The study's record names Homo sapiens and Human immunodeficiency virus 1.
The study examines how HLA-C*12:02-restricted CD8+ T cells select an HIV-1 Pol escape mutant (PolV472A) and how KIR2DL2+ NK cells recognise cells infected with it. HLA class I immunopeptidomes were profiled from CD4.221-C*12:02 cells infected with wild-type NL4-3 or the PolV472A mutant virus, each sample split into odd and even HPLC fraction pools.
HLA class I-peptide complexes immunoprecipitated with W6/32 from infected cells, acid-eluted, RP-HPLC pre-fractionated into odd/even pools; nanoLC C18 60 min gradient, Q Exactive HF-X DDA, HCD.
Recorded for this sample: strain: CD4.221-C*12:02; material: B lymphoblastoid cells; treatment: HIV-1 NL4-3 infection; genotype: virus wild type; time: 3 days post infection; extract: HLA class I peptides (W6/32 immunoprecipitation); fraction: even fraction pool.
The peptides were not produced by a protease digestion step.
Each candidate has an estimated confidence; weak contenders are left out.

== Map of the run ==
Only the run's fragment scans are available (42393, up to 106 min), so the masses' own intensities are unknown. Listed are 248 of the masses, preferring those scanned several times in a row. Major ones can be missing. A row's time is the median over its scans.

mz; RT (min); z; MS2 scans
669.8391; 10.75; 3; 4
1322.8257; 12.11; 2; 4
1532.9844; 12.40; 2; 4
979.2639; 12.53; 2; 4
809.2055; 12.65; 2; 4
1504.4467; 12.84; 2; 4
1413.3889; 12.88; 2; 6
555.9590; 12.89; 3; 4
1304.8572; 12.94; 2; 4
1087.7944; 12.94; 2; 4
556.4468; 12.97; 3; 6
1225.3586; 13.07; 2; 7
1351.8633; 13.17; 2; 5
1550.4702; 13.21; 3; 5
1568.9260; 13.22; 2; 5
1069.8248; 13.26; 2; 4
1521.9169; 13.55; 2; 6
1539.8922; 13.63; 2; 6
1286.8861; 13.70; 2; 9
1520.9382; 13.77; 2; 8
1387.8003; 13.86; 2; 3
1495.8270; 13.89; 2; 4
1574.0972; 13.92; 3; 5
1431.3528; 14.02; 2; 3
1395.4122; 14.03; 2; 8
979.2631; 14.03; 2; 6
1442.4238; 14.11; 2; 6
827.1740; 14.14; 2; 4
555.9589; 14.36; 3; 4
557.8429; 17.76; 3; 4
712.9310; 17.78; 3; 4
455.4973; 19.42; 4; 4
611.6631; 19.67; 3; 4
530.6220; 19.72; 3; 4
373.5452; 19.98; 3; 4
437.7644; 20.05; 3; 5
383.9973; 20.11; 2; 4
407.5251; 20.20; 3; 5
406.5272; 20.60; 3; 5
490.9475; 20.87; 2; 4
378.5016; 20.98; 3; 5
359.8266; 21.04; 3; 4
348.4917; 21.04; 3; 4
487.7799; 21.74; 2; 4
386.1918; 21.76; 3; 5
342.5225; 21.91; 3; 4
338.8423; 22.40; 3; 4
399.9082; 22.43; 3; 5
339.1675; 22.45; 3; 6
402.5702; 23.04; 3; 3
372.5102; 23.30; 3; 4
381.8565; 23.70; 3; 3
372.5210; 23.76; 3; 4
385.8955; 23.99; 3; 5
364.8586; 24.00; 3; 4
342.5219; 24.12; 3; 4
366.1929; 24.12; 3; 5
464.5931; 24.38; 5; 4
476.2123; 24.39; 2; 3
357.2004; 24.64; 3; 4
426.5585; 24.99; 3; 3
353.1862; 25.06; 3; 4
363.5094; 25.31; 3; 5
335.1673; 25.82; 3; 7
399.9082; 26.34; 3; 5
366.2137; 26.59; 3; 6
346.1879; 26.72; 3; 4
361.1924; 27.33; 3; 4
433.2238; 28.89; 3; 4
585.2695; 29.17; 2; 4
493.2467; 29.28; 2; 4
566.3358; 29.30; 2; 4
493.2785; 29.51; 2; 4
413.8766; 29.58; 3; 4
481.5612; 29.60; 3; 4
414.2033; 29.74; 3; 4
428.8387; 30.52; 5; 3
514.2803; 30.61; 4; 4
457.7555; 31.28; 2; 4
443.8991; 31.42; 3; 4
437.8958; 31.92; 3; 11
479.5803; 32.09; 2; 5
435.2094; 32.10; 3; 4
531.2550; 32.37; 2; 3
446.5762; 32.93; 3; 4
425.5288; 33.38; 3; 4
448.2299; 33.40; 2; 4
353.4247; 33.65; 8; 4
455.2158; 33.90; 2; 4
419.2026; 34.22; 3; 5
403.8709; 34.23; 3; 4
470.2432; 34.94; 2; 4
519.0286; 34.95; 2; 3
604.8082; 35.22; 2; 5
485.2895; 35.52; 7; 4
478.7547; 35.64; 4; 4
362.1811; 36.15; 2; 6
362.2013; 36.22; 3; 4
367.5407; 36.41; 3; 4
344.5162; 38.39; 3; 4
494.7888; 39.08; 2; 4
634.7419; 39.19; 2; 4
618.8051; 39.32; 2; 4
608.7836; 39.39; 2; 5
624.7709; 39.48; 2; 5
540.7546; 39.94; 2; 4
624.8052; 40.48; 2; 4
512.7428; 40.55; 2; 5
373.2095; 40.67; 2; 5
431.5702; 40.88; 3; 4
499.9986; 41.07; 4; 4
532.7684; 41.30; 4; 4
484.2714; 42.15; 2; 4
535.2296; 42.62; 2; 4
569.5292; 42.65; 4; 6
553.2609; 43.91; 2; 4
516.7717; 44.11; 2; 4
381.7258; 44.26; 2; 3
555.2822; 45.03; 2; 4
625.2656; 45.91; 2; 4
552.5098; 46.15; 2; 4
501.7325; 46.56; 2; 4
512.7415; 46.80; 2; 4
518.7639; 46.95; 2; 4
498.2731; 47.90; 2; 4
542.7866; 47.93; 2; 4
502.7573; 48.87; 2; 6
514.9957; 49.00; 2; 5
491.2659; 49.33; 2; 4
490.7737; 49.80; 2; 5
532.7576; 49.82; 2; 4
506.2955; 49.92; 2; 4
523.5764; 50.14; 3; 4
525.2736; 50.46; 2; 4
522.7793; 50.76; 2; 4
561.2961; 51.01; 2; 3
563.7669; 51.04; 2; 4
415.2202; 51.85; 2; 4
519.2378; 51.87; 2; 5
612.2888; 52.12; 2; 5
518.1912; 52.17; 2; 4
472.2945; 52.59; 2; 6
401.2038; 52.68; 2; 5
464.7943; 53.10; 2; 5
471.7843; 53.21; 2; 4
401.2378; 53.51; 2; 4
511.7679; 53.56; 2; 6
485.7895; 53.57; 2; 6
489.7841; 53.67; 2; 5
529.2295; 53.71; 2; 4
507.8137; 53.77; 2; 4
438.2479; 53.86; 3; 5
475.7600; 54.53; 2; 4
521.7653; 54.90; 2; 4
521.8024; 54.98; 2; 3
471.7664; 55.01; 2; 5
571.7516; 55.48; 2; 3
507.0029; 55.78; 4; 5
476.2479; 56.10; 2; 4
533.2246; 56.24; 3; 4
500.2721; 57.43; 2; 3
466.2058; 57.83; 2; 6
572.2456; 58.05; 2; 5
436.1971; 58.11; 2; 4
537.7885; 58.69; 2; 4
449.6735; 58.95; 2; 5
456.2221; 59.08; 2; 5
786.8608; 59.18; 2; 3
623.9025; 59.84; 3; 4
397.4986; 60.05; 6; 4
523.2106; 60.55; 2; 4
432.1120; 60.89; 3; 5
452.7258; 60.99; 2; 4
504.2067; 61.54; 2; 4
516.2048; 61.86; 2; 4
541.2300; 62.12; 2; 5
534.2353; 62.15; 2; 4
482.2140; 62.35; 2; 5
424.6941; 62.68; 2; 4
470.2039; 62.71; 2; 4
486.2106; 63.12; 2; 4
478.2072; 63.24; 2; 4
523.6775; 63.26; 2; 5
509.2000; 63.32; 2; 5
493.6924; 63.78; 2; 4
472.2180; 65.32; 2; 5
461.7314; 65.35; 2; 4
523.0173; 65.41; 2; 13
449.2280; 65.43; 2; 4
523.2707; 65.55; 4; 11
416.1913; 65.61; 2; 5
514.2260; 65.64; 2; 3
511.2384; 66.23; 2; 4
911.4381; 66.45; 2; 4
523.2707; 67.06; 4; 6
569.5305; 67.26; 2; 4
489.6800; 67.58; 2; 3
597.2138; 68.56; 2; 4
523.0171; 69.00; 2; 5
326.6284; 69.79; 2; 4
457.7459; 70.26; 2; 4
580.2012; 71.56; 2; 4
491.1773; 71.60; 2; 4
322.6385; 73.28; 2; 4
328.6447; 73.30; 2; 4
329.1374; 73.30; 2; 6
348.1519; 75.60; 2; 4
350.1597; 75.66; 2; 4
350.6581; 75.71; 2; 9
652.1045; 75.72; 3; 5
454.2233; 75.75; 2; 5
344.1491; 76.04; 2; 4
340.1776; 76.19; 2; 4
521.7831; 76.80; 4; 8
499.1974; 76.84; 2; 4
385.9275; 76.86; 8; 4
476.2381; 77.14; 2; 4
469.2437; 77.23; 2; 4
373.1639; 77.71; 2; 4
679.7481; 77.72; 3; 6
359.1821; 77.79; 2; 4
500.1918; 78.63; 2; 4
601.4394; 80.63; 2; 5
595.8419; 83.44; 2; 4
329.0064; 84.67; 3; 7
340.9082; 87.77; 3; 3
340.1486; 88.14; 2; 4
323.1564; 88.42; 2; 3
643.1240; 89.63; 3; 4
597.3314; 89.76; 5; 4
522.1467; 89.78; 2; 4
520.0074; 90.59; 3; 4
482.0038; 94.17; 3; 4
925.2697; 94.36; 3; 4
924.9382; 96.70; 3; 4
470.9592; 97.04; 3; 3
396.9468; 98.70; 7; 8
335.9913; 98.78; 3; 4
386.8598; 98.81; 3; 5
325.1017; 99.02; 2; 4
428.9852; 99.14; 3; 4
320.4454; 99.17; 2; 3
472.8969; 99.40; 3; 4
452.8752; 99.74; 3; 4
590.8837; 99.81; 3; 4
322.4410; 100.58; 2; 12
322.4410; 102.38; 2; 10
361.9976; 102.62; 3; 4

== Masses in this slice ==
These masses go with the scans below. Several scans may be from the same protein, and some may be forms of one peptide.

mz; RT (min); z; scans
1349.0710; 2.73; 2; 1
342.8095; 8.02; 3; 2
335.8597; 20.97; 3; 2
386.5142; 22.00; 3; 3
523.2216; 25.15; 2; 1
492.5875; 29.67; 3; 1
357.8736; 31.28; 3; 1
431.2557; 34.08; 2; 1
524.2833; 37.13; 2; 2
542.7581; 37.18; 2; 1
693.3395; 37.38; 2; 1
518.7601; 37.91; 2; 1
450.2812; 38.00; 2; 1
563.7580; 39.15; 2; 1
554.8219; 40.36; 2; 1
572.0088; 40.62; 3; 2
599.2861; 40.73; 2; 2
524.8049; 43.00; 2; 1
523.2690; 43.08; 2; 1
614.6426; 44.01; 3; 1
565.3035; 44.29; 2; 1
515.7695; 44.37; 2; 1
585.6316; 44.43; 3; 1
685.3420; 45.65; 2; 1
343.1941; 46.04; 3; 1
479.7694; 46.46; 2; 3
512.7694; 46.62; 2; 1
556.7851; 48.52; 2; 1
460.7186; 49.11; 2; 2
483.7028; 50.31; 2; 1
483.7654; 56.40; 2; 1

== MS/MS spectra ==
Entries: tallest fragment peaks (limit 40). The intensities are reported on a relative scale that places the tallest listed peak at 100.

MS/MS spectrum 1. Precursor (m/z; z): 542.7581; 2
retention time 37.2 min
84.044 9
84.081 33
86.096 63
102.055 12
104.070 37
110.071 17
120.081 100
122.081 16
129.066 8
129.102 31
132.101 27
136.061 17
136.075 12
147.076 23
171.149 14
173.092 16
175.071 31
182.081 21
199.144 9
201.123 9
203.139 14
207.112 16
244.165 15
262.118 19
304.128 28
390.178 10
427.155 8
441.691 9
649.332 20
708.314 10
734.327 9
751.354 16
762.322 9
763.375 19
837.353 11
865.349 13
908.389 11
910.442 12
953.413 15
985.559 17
What each peak is: 132.101 (y1), 203.139 (y2), 649.332 (y6), 763.375 (y7), 910.442 (y8), 175.071 (b2), 441.691 (b8²⁺), 953.413 (b9), 304.128 (b3-H2O), 865.349 (b8-NH3), 147.076 (a2), 262.118 (internal FN), 390.178 (internal KM(+15.99)N), 84.081 (immonium K-NH3), 86.096 (immonium L/I), 120.081 (immonium F)
Rank 1: SSFNGKM(+15.99)NAL (99%)

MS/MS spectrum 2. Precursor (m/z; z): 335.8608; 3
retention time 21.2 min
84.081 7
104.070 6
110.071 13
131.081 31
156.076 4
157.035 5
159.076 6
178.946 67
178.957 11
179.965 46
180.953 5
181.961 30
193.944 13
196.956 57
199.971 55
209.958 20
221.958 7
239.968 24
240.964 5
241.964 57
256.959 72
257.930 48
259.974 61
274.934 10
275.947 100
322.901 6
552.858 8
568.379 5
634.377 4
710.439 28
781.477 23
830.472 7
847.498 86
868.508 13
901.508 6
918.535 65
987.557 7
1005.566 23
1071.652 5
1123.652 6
What each peak is: 156.076 (y1), 634.377 (y5), 847.498 (y7), 918.535 (y8), 159.076 (b2), 830.472 (y7-NH3), 901.508 (y8-NH3), 131.081 (a2), 1005.566 (precursor), 84.081 (immonium K-NH3), 110.071 (immonium H)
Rank 1: SAGRPKRPH (98%)

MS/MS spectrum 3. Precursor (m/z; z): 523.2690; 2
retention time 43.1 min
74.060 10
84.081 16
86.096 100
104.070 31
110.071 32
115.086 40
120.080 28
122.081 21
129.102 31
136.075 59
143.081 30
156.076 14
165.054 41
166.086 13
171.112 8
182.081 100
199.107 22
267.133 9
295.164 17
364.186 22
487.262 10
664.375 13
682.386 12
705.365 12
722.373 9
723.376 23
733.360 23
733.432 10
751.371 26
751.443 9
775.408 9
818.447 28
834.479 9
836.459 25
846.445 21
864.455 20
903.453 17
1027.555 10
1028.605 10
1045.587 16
What each peak is: 182.081 (y1), 295.164 (y2), 903.453 (y7), 143.081 (b2), 487.262 (b5), 751.371 (b7), 864.455 (b8), 733.360 (b7-H2O), 846.445 (b8-H2O), 115.086 (a2), 723.376 (a7), 836.459 (a8), 74.060 (immonium T), 86.096 (immonium L/I), 136.075 (immonium Y)
Rank 1: AATSRTYLY (98%)

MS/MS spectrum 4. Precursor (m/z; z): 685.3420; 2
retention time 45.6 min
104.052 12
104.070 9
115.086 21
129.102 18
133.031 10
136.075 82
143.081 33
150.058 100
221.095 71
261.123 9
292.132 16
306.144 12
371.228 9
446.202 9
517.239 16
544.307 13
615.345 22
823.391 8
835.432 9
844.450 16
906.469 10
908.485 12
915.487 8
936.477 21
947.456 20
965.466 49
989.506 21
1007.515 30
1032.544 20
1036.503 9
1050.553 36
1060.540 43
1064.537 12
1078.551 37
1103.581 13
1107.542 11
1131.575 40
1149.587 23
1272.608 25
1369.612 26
What each peak is: 150.058 (y1), 221.095 (y2), 292.132 (y3), 835.432 (y9), 906.469 (y10), 1007.515 (y11), 1064.537 (y12), 143.081 (b2), 306.144 (b3), 965.466 (b11), 1078.551 (b12), 1149.587 (b13), 989.506 (y11-H2O), 446.202 (b5-H2O), 517.239 (b6-H2O), 947.456 (b11-H2O), 1060.540 (b12-H2O), 1131.575 (b13-H2O), 115.086 (a2), 1050.553 (a12), 104.052 (immonium M), 136.075 (immonium Y)
Rank 1: AAYGTAKSGTGIAAM (99%)

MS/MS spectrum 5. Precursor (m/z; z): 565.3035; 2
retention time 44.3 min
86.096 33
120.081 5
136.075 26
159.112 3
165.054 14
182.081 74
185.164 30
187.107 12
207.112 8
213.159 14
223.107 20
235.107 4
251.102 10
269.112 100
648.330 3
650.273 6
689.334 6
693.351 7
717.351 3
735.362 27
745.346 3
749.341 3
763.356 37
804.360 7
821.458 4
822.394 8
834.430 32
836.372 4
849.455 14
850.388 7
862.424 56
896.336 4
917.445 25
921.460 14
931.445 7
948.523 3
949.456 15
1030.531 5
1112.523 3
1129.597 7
What each peak is: 182.081 (y1), 689.334 (y5), 804.360 (y6), 917.445 (y7), 1030.531 (y8), 213.159 (b2), 849.455 (b7), 948.523 (b8), 185.164 (a2), 821.458 (a7), 1129.597 (precursor), 86.096 (immonium L/I), 136.075 (immonium Y)
Rank 1: VIIDDRHVY (99%)

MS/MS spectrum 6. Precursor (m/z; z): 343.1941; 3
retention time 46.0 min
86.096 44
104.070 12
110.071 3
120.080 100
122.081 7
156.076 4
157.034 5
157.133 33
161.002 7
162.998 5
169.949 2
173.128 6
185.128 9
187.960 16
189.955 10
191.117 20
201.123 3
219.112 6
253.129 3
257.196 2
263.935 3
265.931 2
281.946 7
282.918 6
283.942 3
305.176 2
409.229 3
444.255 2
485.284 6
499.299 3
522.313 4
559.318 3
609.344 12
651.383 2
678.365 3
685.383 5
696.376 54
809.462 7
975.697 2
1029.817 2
What each peak is: 156.076 (y1), 253.129 (y2), 409.229 (y3), 522.313 (y4), 609.344 (y5), 305.176 (y5²⁺), 696.376 (y6), 809.462 (y7), 219.112 (b2), 678.365 (y6-H2O), 191.117 (a2), 157.133 (internal AI-CO), 173.128 (internal IS-CO), 185.128 (internal AI), 201.123 (internal IS), 444.255 (internal SSIR), 86.096 (immonium L/I), 110.071 (immonium H), 120.080 (immonium F)
Rank 1: FAISSIRPH (99%)

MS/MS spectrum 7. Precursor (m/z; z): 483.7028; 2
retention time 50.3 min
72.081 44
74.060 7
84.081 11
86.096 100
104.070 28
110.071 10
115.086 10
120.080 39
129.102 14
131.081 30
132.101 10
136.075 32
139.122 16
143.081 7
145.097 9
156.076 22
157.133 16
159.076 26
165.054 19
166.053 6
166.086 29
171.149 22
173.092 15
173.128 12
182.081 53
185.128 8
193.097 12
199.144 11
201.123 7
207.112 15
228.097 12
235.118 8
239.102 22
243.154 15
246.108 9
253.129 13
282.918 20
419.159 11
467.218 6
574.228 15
What each peak is: none
Rank 1: unassigned

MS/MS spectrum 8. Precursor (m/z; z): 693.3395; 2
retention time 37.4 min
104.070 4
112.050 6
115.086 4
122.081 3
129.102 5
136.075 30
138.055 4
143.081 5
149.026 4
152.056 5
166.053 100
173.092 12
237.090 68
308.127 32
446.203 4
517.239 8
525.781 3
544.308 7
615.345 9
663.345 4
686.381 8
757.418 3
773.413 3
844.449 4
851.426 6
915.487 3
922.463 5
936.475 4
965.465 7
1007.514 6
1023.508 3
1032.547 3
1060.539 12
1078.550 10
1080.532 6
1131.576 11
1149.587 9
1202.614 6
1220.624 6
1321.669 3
Against scan 4, the neutral mass is about 16.00 Da heavier. Recurring here: that scan's b2, b11, b12 and b13. Shifted by that mass: scan 4's y1 to 166.053, y2 to 237.090, y3 to 308.127, y9 to 851.426, y10 to 922.463.
What each peak is: 166.053 (y1), 237.090 (y2), 308.127 (y3), 851.426 (y9), 922.463 (y10), 1023.508 (y11), 1080.532 (y12), 143.081 (b2), 663.345 (b7), 965.465 (b11), 1078.550 (b12), 1149.587 (b13), 1220.624 (b14), 173.092 (y2-CH4SO), 446.203 (b5-H2O), 517.239 (b6-H2O), 1060.539 (b12-H2O), 1131.576 (b13-H2O), 1202.614 (b14-H2O), 115.086 (a2), 136.075 (immonium Y)
Rank 1: AAYGTAKSGTGIAAM(+15.99) (99%)

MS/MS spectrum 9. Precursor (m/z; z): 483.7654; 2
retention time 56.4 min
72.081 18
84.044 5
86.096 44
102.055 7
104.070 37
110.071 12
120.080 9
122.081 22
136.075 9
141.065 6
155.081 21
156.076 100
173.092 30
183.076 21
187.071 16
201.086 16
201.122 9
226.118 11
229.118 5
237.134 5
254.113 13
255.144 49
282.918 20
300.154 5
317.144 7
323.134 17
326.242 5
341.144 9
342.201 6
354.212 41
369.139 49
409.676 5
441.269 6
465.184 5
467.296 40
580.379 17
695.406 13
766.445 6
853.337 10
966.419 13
What each peak is: 156.076 (y1), 255.144 (y2), 354.212 (y3), 467.296 (y4), 580.379 (y5), 695.406 (y6), 766.445 (y7), 201.086 (b2), 237.134 (y2-H2O), 183.076 (b2-H2O), 254.113 (b3-H2O), 369.139 (b4-H2O), 102.055 (a1), 173.092 (a2), 187.071 (internal AD), 201.122 (internal DL-CO), 229.118 (internal DL), 300.154 (internal ADL), 326.242 (internal LLV), 342.201 (internal DLL), 441.269 (internal DLLV), 72.081 (immonium V), 84.044 (immonium E-H2O), 86.096 (immonium L/I), 110.071 (immonium H)
Rank 1: EAADLLVVH (99%)

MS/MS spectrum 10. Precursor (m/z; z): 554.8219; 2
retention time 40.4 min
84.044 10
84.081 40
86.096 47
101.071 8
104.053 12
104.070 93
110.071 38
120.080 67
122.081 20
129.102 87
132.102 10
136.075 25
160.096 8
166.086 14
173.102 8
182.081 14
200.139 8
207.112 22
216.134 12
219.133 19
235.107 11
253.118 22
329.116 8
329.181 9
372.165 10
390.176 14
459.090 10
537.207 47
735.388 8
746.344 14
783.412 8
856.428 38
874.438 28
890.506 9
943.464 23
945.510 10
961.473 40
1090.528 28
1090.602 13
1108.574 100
What each peak is: 132.102 (y1), 219.133 (y2), 200.139 (b2), 890.506 (b8), 329.181 (y3-H2O), 84.044 (immonium Q-NH3), 84.081 (immonium K-NH3), 86.096 (immonium L/I), 101.071 (immonium Q), 136.075 (immonium Y)
Rank 1: KAAKSYIQSL (90%)

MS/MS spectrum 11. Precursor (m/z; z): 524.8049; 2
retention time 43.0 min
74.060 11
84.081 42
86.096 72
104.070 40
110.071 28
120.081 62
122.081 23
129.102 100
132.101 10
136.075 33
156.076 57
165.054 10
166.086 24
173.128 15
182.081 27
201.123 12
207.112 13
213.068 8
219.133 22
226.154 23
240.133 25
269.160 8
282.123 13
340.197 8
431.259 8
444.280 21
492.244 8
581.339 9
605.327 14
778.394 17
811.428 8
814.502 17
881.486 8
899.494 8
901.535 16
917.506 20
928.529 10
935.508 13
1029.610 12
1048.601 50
What each peak is: 132.101 (y1), 219.133 (y2), 444.280 (y4), 814.502 (y7), 901.535 (y8), 492.244 (b4), 605.327 (b5), 917.506 (b8), 201.123 (y2-H2O), 899.494 (b8-H2O), 207.112 (a2), 1048.601 (precursor), 84.081 (immonium K-NH3), 86.096 (immonium L/I), 120.081 (immonium F)
Rank 1: FSKELPKSL (99%)

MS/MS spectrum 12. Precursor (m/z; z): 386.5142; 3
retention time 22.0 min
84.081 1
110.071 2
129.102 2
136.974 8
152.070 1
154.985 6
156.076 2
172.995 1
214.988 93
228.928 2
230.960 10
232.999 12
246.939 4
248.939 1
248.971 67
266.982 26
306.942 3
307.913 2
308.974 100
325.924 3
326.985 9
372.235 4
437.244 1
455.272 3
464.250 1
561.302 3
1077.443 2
What each peak is: none
Rank 1: no confident match

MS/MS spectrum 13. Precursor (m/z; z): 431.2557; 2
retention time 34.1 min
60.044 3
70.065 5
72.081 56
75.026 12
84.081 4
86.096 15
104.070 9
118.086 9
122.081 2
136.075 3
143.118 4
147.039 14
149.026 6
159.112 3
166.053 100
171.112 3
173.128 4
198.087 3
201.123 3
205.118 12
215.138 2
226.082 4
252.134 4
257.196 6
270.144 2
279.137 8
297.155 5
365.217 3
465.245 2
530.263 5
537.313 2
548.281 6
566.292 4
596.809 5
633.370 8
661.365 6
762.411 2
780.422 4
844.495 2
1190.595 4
What each peak is: 118.086 (y1), 205.118 (y2), 171.112 (b2), 143.118 (a2), 60.044 (immonium S), 72.081 (immonium V), 84.081 (immonium K-NH3)
Rank 1: VAKVSTASV (90%)

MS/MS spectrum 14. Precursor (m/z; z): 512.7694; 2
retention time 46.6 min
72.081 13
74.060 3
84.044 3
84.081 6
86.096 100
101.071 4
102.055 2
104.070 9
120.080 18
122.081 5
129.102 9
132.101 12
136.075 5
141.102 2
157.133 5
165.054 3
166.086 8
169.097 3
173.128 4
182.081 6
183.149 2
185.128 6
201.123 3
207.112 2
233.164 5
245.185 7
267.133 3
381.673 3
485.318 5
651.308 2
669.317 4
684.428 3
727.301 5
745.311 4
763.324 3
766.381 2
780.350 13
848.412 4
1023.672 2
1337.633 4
What each peak is: 132.101 (y1), 245.185 (y2), 780.350 (b7), 763.324 (b7-NH3), 381.673 (b7-H2O²⁺), 207.112 (a2), 84.044 (immonium Q-NH3), 84.081 (immonium K-NH3), 86.096 (immonium L/I), 101.071 (immonium Q), 120.080 (immonium F)
Rank 1: FSKDSSQIL (30%); HPISSEELL (20%)
More than one sequence is compatible with the scan.

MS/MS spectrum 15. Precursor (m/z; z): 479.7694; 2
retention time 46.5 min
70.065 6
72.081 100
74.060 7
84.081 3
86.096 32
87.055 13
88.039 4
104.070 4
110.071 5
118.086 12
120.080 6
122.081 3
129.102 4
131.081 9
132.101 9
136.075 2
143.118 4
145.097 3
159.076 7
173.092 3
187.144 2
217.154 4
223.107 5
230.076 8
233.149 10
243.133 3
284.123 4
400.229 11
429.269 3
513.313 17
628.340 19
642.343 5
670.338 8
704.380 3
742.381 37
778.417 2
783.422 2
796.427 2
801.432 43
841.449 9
What each peak is: 118.086 (y1), 217.154 (y2), 400.229 (b4), 513.313 (b5), 628.340 (b6), 742.381 (b7), 841.449 (b8), 145.097 (internal AT-CO), 173.092 (internal AT), 230.076 (internal DN), 72.081 (immonium V), 74.060 (immonium T), 86.096 (immonium L/I), 87.055 (immonium N), 88.039 (immonium D)
Rank 1: RATALDNVV (99%)

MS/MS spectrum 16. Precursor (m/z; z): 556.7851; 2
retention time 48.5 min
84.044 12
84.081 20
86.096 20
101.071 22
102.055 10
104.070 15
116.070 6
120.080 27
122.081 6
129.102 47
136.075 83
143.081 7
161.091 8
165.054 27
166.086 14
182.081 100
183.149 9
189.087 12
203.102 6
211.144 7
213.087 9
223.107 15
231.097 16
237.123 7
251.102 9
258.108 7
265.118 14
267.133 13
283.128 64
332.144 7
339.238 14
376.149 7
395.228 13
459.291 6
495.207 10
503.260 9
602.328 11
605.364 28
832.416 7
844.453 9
What each peak is: 166.086 (y1), 267.133 (y2), 395.228 (y3), 605.364 (y5), 251.102 (b2), 844.453 (y7-H2O), 223.107 (a2), 339.238 (internal PIK), 84.044 (immonium E-H2O), 84.081 (immonium K-NH3), 86.096 (immonium L/I), 101.071 (immonium Q), 102.055 (immonium E), 120.080 (immonium F), 136.075 (immonium Y)
Rank 1: YSQEPIKTF (99%)

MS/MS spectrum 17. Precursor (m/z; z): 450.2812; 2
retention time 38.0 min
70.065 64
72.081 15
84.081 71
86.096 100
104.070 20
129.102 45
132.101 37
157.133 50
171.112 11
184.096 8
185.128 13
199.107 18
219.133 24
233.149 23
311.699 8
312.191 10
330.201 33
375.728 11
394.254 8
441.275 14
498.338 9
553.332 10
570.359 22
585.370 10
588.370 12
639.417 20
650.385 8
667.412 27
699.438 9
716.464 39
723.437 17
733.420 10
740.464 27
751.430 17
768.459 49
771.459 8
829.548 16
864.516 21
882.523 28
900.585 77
What each peak is: 132.101 (y1), 233.149 (y2), 330.201 (y3), 771.459 (y7), 570.359 (b5), 667.412 (b6), 768.459 (b7), 312.191 (y3-H2O), 553.332 (b5-NH3), 650.385 (b6-NH3), 751.430 (b7-NH3), 375.728 (b7-H2O²⁺), 639.417 (a6), 740.464 (a7), 441.275 (precursor-H2O²⁺), 171.112 (internal PT-CO), 199.107 (internal PT), 70.065 (immonium P), 84.081 (immonium K-NH3), 86.096 (immonium L/I)
Rank 1: KAKELPTL (75%); KLVTQPTL (10%); KTAVLGPTL (10%)
More than one sequence is compatible with the scan.

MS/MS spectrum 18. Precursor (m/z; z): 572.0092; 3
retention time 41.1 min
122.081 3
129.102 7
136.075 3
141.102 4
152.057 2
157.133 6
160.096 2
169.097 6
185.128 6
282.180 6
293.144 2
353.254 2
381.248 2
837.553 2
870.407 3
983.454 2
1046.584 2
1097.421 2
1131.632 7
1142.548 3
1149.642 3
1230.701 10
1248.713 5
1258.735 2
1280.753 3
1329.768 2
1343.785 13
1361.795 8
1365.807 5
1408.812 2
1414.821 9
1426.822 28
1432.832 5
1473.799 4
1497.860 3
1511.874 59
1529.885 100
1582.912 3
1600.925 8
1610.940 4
What each peak is: none
Rank 1: unidentified

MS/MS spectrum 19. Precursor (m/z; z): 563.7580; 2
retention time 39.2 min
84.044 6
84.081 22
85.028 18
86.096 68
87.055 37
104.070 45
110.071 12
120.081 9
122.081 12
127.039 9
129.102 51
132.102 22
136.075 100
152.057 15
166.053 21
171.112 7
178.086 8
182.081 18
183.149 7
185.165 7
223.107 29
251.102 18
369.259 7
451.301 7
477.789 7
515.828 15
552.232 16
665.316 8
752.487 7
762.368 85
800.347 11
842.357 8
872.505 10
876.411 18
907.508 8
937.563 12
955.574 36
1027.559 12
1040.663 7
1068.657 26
What each peak is: 166.053 (y1), 552.232 (y4), 665.316 (y5), 762.368 (y6), 876.411 (y7), 251.102 (b2), 223.107 (a2), 84.044 (immonium E-H2O), 84.081 (immonium K-NH3), 86.096 (immonium L/I), 87.055 (immonium N), 136.075 (immonium Y)
Rank 1: YSNPIKEEM(+15.99) (99%)

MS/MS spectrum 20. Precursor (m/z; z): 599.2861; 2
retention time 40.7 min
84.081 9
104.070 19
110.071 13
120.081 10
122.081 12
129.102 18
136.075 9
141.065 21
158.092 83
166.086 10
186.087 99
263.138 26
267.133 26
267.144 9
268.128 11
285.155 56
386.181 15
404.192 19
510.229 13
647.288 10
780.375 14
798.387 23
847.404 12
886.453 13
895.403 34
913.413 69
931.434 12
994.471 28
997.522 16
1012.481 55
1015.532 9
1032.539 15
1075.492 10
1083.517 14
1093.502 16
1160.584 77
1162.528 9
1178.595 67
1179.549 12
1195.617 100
What each peak is: 166.086 (y1), 267.133 (y2), 404.192 (y3), 798.387 (y7), 913.413 (y8), 1012.481 (y9), 1083.517 (y10), 186.087 (b2), 285.155 (b3), 931.434 (b9), 386.181 (y3-H2O), 780.375 (y7-H2O), 895.403 (y8-H2O), 994.471 (y9-H2O), 267.144 (b3-H2O), 268.128 (b3-NH3), 158.092 (a2), 110.071 (immonium H), 120.081 (immonium F)
Rank 1: NAVDGSHIHTF (99%)

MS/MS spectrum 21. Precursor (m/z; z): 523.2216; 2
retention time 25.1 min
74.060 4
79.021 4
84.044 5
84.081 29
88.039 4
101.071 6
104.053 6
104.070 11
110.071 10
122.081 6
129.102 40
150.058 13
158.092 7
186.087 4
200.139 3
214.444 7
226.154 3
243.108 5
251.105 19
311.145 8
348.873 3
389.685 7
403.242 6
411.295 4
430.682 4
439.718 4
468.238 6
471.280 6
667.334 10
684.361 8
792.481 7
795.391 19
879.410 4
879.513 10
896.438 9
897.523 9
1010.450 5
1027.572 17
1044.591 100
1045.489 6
What each peak is: 243.108 (y2), 430.682 (y7²⁺), 186.087 (b2), 158.092 (a2), 84.044 (immonium Q-NH3), 88.039 (immonium D), 101.071 (immonium Q), 104.053 (immonium M), 110.071 (immonium H)
Rank 1: NAM(+15.99)QDVQSH (85%)

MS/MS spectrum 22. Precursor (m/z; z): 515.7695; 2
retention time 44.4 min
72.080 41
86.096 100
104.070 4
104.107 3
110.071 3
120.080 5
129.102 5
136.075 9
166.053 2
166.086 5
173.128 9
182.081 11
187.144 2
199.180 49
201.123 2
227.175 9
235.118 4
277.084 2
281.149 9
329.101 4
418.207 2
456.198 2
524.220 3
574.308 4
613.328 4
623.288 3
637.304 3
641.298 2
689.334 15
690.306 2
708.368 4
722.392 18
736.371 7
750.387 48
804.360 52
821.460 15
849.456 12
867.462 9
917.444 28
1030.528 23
Relative to scan 5, the neutral mass is about 99.07 Da lighter. Shared peaks include scan 5's y1, y5, y6 and y7. Shifted by that mass: that scan's b7 to 750.387 (b6 here), b8 to 849.456 (b7 here).
What each peak is: 182.081 (y1), 281.149 (y2), 418.207 (y3), 574.308 (y4), 689.334 (y5), 804.360 (y6), 917.444 (y7), 227.175 (b2), 613.328 (b5), 750.387 (b6), 849.456 (b7), 199.180 (a2), 722.392 (a6), 821.460 (a7), 1030.528 (precursor), 524.220 (internal DDRH), 72.080 (immonium V), 86.096 (immonium L/I), 110.071 (immonium H), 136.075 (immonium Y)
Rank 1: IIDDRHVY (99%)

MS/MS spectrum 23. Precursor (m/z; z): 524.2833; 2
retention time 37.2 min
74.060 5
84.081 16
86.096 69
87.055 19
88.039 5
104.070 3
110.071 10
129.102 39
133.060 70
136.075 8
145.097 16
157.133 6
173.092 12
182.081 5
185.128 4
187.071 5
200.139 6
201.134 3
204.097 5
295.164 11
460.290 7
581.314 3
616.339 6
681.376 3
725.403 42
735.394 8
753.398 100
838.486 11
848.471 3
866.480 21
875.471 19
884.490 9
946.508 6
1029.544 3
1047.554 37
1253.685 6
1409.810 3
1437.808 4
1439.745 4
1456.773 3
What each peak is: 182.081 (y1), 295.164 (y2), 875.471 (y7), 946.508 (y8), 173.092 (b2), 616.339 (b6), 753.398 (b7), 866.480 (b8), 735.394 (b7-H2O), 848.471 (b8-H2O), 74.060 (a1), 145.097 (a2), 725.403 (a7), 838.486 (a8), 1047.554 (precursor), 86.096 (immonium L/I), 110.071 (immonium H), 136.075 (immonium Y)
Rank 1: TASSRIHIY (99%)

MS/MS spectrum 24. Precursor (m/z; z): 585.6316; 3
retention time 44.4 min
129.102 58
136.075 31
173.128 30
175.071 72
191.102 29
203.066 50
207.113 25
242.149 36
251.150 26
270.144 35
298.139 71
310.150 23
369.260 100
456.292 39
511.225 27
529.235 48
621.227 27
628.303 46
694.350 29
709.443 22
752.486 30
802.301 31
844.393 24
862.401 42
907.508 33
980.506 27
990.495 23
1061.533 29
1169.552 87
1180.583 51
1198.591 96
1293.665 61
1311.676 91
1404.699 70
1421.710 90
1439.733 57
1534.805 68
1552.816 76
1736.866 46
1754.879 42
What each peak is: 191.102 (y2), 529.235 (y5), 628.303 (y6), 862.401 (y8), 990.495 (y9), 1061.533 (y10), 1198.591 (y11), 1311.676 (y12), 1439.733 (y13), 1552.816 (y14), 203.066 (b2), 694.350 (b6), 980.506 (b9), 310.150 (y3-H2O), 511.225 (y5-H2O), 844.393 (y8-H2O), 1180.583 (y11-H2O), 1293.665 (y12-H2O), 1534.805 (y14-H2O), 298.139 (b3-H2O), 175.071 (a2), 1754.879 (precursor), 242.149 (internal IQ), 251.150 (internal LH)
Rank 1: DSIQLHAKSFVSNHTA (99%)

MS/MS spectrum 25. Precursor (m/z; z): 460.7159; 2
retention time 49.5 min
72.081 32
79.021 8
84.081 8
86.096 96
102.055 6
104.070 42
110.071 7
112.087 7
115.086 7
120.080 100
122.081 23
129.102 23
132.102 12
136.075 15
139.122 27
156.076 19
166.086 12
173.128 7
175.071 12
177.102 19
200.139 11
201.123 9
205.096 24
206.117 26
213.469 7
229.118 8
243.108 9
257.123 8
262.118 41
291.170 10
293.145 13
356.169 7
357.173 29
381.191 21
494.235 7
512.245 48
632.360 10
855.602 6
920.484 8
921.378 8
What each peak is: 156.076 (y1), 243.108 (y2), 512.245 (y5), 205.096 (b2), 262.118 (b3), 494.235 (y5-H2O), 177.102 (a2), 357.173 (internal PTAS), 110.071 (immonium H), 120.080 (immonium F)
Rank 1: FGGFPTASH (95%)

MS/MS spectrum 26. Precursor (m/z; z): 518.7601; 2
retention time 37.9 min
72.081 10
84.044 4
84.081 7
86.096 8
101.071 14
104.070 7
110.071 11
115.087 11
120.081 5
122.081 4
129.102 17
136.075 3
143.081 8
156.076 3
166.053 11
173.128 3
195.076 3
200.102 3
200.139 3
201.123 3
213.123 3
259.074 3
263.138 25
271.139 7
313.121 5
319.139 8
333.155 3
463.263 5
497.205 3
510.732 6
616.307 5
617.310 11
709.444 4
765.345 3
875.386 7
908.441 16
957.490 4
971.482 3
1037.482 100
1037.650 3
What each peak is: 166.053 (y1), 313.121 (y2), 497.205 (y4), 201.123 (b2), 173.128 (a2), 72.081 (immonium V), 84.081 (immonium K-NH3), 120.081 (immonium F)
Rank 1: VTKPNPSFM(+15.99) (90%)

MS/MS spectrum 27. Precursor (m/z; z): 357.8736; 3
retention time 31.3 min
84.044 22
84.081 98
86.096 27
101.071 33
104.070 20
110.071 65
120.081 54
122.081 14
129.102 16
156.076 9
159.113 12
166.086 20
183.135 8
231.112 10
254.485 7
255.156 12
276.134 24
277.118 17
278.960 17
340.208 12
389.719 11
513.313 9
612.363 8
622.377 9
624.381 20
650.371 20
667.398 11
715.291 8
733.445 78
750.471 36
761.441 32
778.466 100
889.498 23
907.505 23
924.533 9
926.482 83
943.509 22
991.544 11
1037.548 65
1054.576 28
What each peak is: 166.086 (y1), 943.509 (y8), 778.466 (b7), 276.134 (y2-H2O), 277.118 (y2-NH3), 926.482 (y8-NH3), 624.381 (b6-NH3), 761.441 (b7-NH3), 889.498 (b8-NH3), 750.471 (a7), 84.044 (immonium Q-NH3), 84.081 (immonium K-NH3), 86.096 (immonium L/I), 101.071 (immonium Q), 110.071 (immonium H), 120.081 (immonium F)
Rank 1: KSRGVLHQF (90%)

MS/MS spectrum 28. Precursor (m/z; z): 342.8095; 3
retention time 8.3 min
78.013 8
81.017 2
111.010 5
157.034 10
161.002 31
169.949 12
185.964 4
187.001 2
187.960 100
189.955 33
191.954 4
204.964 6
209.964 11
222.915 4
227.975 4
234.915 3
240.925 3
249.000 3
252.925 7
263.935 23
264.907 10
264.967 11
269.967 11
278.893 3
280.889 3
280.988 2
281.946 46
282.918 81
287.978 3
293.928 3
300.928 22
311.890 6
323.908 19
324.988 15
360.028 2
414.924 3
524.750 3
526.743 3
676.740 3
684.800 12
What each peak is: none
Rank 1: unassigned

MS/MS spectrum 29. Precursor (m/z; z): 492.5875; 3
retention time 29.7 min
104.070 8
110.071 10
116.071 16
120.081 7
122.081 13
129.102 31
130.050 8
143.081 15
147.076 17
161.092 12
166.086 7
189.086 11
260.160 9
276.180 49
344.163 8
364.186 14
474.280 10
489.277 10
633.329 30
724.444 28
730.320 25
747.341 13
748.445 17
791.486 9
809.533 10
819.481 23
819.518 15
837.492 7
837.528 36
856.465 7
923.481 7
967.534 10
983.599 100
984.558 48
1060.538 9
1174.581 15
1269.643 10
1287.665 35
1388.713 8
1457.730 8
What each peak is: 166.086 (y1), 364.186 (y3), 923.481 (y8), 1060.538 (y9), 1174.581 (y10), 1287.665 (y11), 1388.713 (y12), 189.086 (b2), 161.092 (a2), 110.071 (immonium H), 120.081 (immonium F)
Rank 1: STINHSKESKPTF (99%)

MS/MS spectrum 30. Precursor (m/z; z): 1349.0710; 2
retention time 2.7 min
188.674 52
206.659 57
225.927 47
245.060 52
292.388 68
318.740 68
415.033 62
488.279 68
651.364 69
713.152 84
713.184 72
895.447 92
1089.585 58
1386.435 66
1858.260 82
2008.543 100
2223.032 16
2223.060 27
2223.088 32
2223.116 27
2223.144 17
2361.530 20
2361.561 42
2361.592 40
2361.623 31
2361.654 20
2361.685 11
What each peak is: none
Rank 1: no reliable match

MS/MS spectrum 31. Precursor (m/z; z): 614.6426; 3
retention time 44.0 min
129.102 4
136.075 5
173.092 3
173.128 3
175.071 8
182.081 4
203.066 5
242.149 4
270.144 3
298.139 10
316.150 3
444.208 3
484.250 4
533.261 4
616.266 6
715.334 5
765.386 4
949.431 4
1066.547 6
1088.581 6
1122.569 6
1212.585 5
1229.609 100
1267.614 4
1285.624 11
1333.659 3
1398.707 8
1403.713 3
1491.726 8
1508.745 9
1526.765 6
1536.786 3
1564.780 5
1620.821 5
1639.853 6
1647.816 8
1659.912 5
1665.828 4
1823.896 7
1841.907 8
Against scan 24, this peptide measures about 87.03 Da heavier. The peaks in common include that scan's b2. Shifted by that mass: that scan's y5 to 616.266 (y6 here), y6 to 715.334 (y7 here), y8 to 949.431 (y9 here), y11 to 1285.624 (y12 here), y12 to 1398.707 (y13 here).
What each peak is: 616.266 (y6), 715.334 (y7), 949.431 (y9), 1285.624 (y12), 1398.707 (y13), 1526.765 (y14), 1639.853 (y15), 203.066 (b2), 316.150 (b3), 444.208 (b4), 765.386 (b7), 1564.780 (b14), 1665.828 (b15), 1267.614 (y12-H2O), 1508.745 (y14-H2O), 298.139 (b3-H2O), 1647.816 (b15-H2O), 175.071 (a2), 1536.786 (a14), 1841.907 (precursor)
Rank 1: DSIQLHAKSFVSNHTAS (99%)

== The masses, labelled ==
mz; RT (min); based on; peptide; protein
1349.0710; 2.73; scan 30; unassigned; -
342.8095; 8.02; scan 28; unassigned; -
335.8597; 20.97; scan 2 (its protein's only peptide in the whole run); SAGRPKRPH; MVP (rests on one peptide)
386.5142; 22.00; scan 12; unassigned; -
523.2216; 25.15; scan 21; NAM(+15.99)QDVQSH; SSH2
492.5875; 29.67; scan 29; STINHSKESKPTF; SLAMF6
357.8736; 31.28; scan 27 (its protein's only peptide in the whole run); KSRGVLHQF; AK4 (rests on one peptide)
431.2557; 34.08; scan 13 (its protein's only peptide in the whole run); VAKVSTASV; RRS1 (rests on one peptide)
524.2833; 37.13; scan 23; TASSRIHIY; UTP15
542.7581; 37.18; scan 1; SSFNGKM(+15.99)NAL; USP9X (or a close relative)
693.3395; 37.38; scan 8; AAYGTAKSGTGIAAM(+15.99); ATP6V0C
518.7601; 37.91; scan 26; VTKPNPSFM(+15.99); SSH2
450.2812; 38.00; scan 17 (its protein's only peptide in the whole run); KAKELPTL (uncertain); PIP4K2A, if the peptide is right (rests on one peptide)
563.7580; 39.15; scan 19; YSNPIKEEM(+15.99); U2SURP
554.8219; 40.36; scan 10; KAAKSYIQSL; MAPK13
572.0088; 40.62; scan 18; unassigned; -
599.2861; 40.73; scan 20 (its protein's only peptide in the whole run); NAVDGSHIHTF; BTN3A1 (rests on one peptide)
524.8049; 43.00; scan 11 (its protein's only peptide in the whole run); FSKELPKSL; ZNF385A (rests on one peptide)
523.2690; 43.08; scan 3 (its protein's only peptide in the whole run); AATSRTYLY; PUSL1 (rests on one peptide)
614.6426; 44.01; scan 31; DSIQLHAKSFVSNHTAS; GPR174
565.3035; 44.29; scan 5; VIIDDRHVY; FIG4
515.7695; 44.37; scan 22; IIDDRHVY; FIG4
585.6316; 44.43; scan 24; DSIQLHAKSFVSNHTA; GPR174
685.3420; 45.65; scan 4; AAYGTAKSGTGIAAM; ATP6V0C
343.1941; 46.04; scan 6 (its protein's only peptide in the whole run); FAISSIRPH; TCP11L1 (rests on one peptide)
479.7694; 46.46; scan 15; RATALDNVV; SLAMF6
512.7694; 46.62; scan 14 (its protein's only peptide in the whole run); FSKDSSQIL (only a guess); SMU1, if the peptide is right (rests on one peptide)
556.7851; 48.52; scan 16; YSQEPIKTF; UTP15
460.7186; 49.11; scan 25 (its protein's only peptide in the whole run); FGGFPTASH; AGFG1 (rests on one peptide)
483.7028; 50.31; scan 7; unassigned; -
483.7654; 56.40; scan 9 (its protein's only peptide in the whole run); EAADLLVVH; PEX26 (rests on one peptide)

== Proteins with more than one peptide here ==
- Scans 5 and 22: 2 peptides of Polyphosphoinositide phosphatase (FIG4, Q92562). These scans cover residues 50-58 of its 907 residues.
- Scans 15 and 29: 2 peptides of SLAM family member 6 (SLAMF6, Q96DU3). These scans cover residues 310-322 and 324-332 of its 332 residues.
- Scans 16 and 23: 2 peptides of U3 small nucleolar RNA-associated protein 15 homolog (UTP15, Q8TED0). These scans cover residues 57-65 and 68-76 of its 518 residues.
- Scans 21 and 26: 2 peptides of Protein phosphatase Slingshot homolog 2 (SSH2, Q76I76). These scans cover residues 224-232 and 428-436 of its 1423 residues.
- Scans 24 and 31: 2 peptides of Probable G-protein coupled receptor 174 (GPR174, Q9BXC1). These scans cover residues 310-326 of its 333 residues.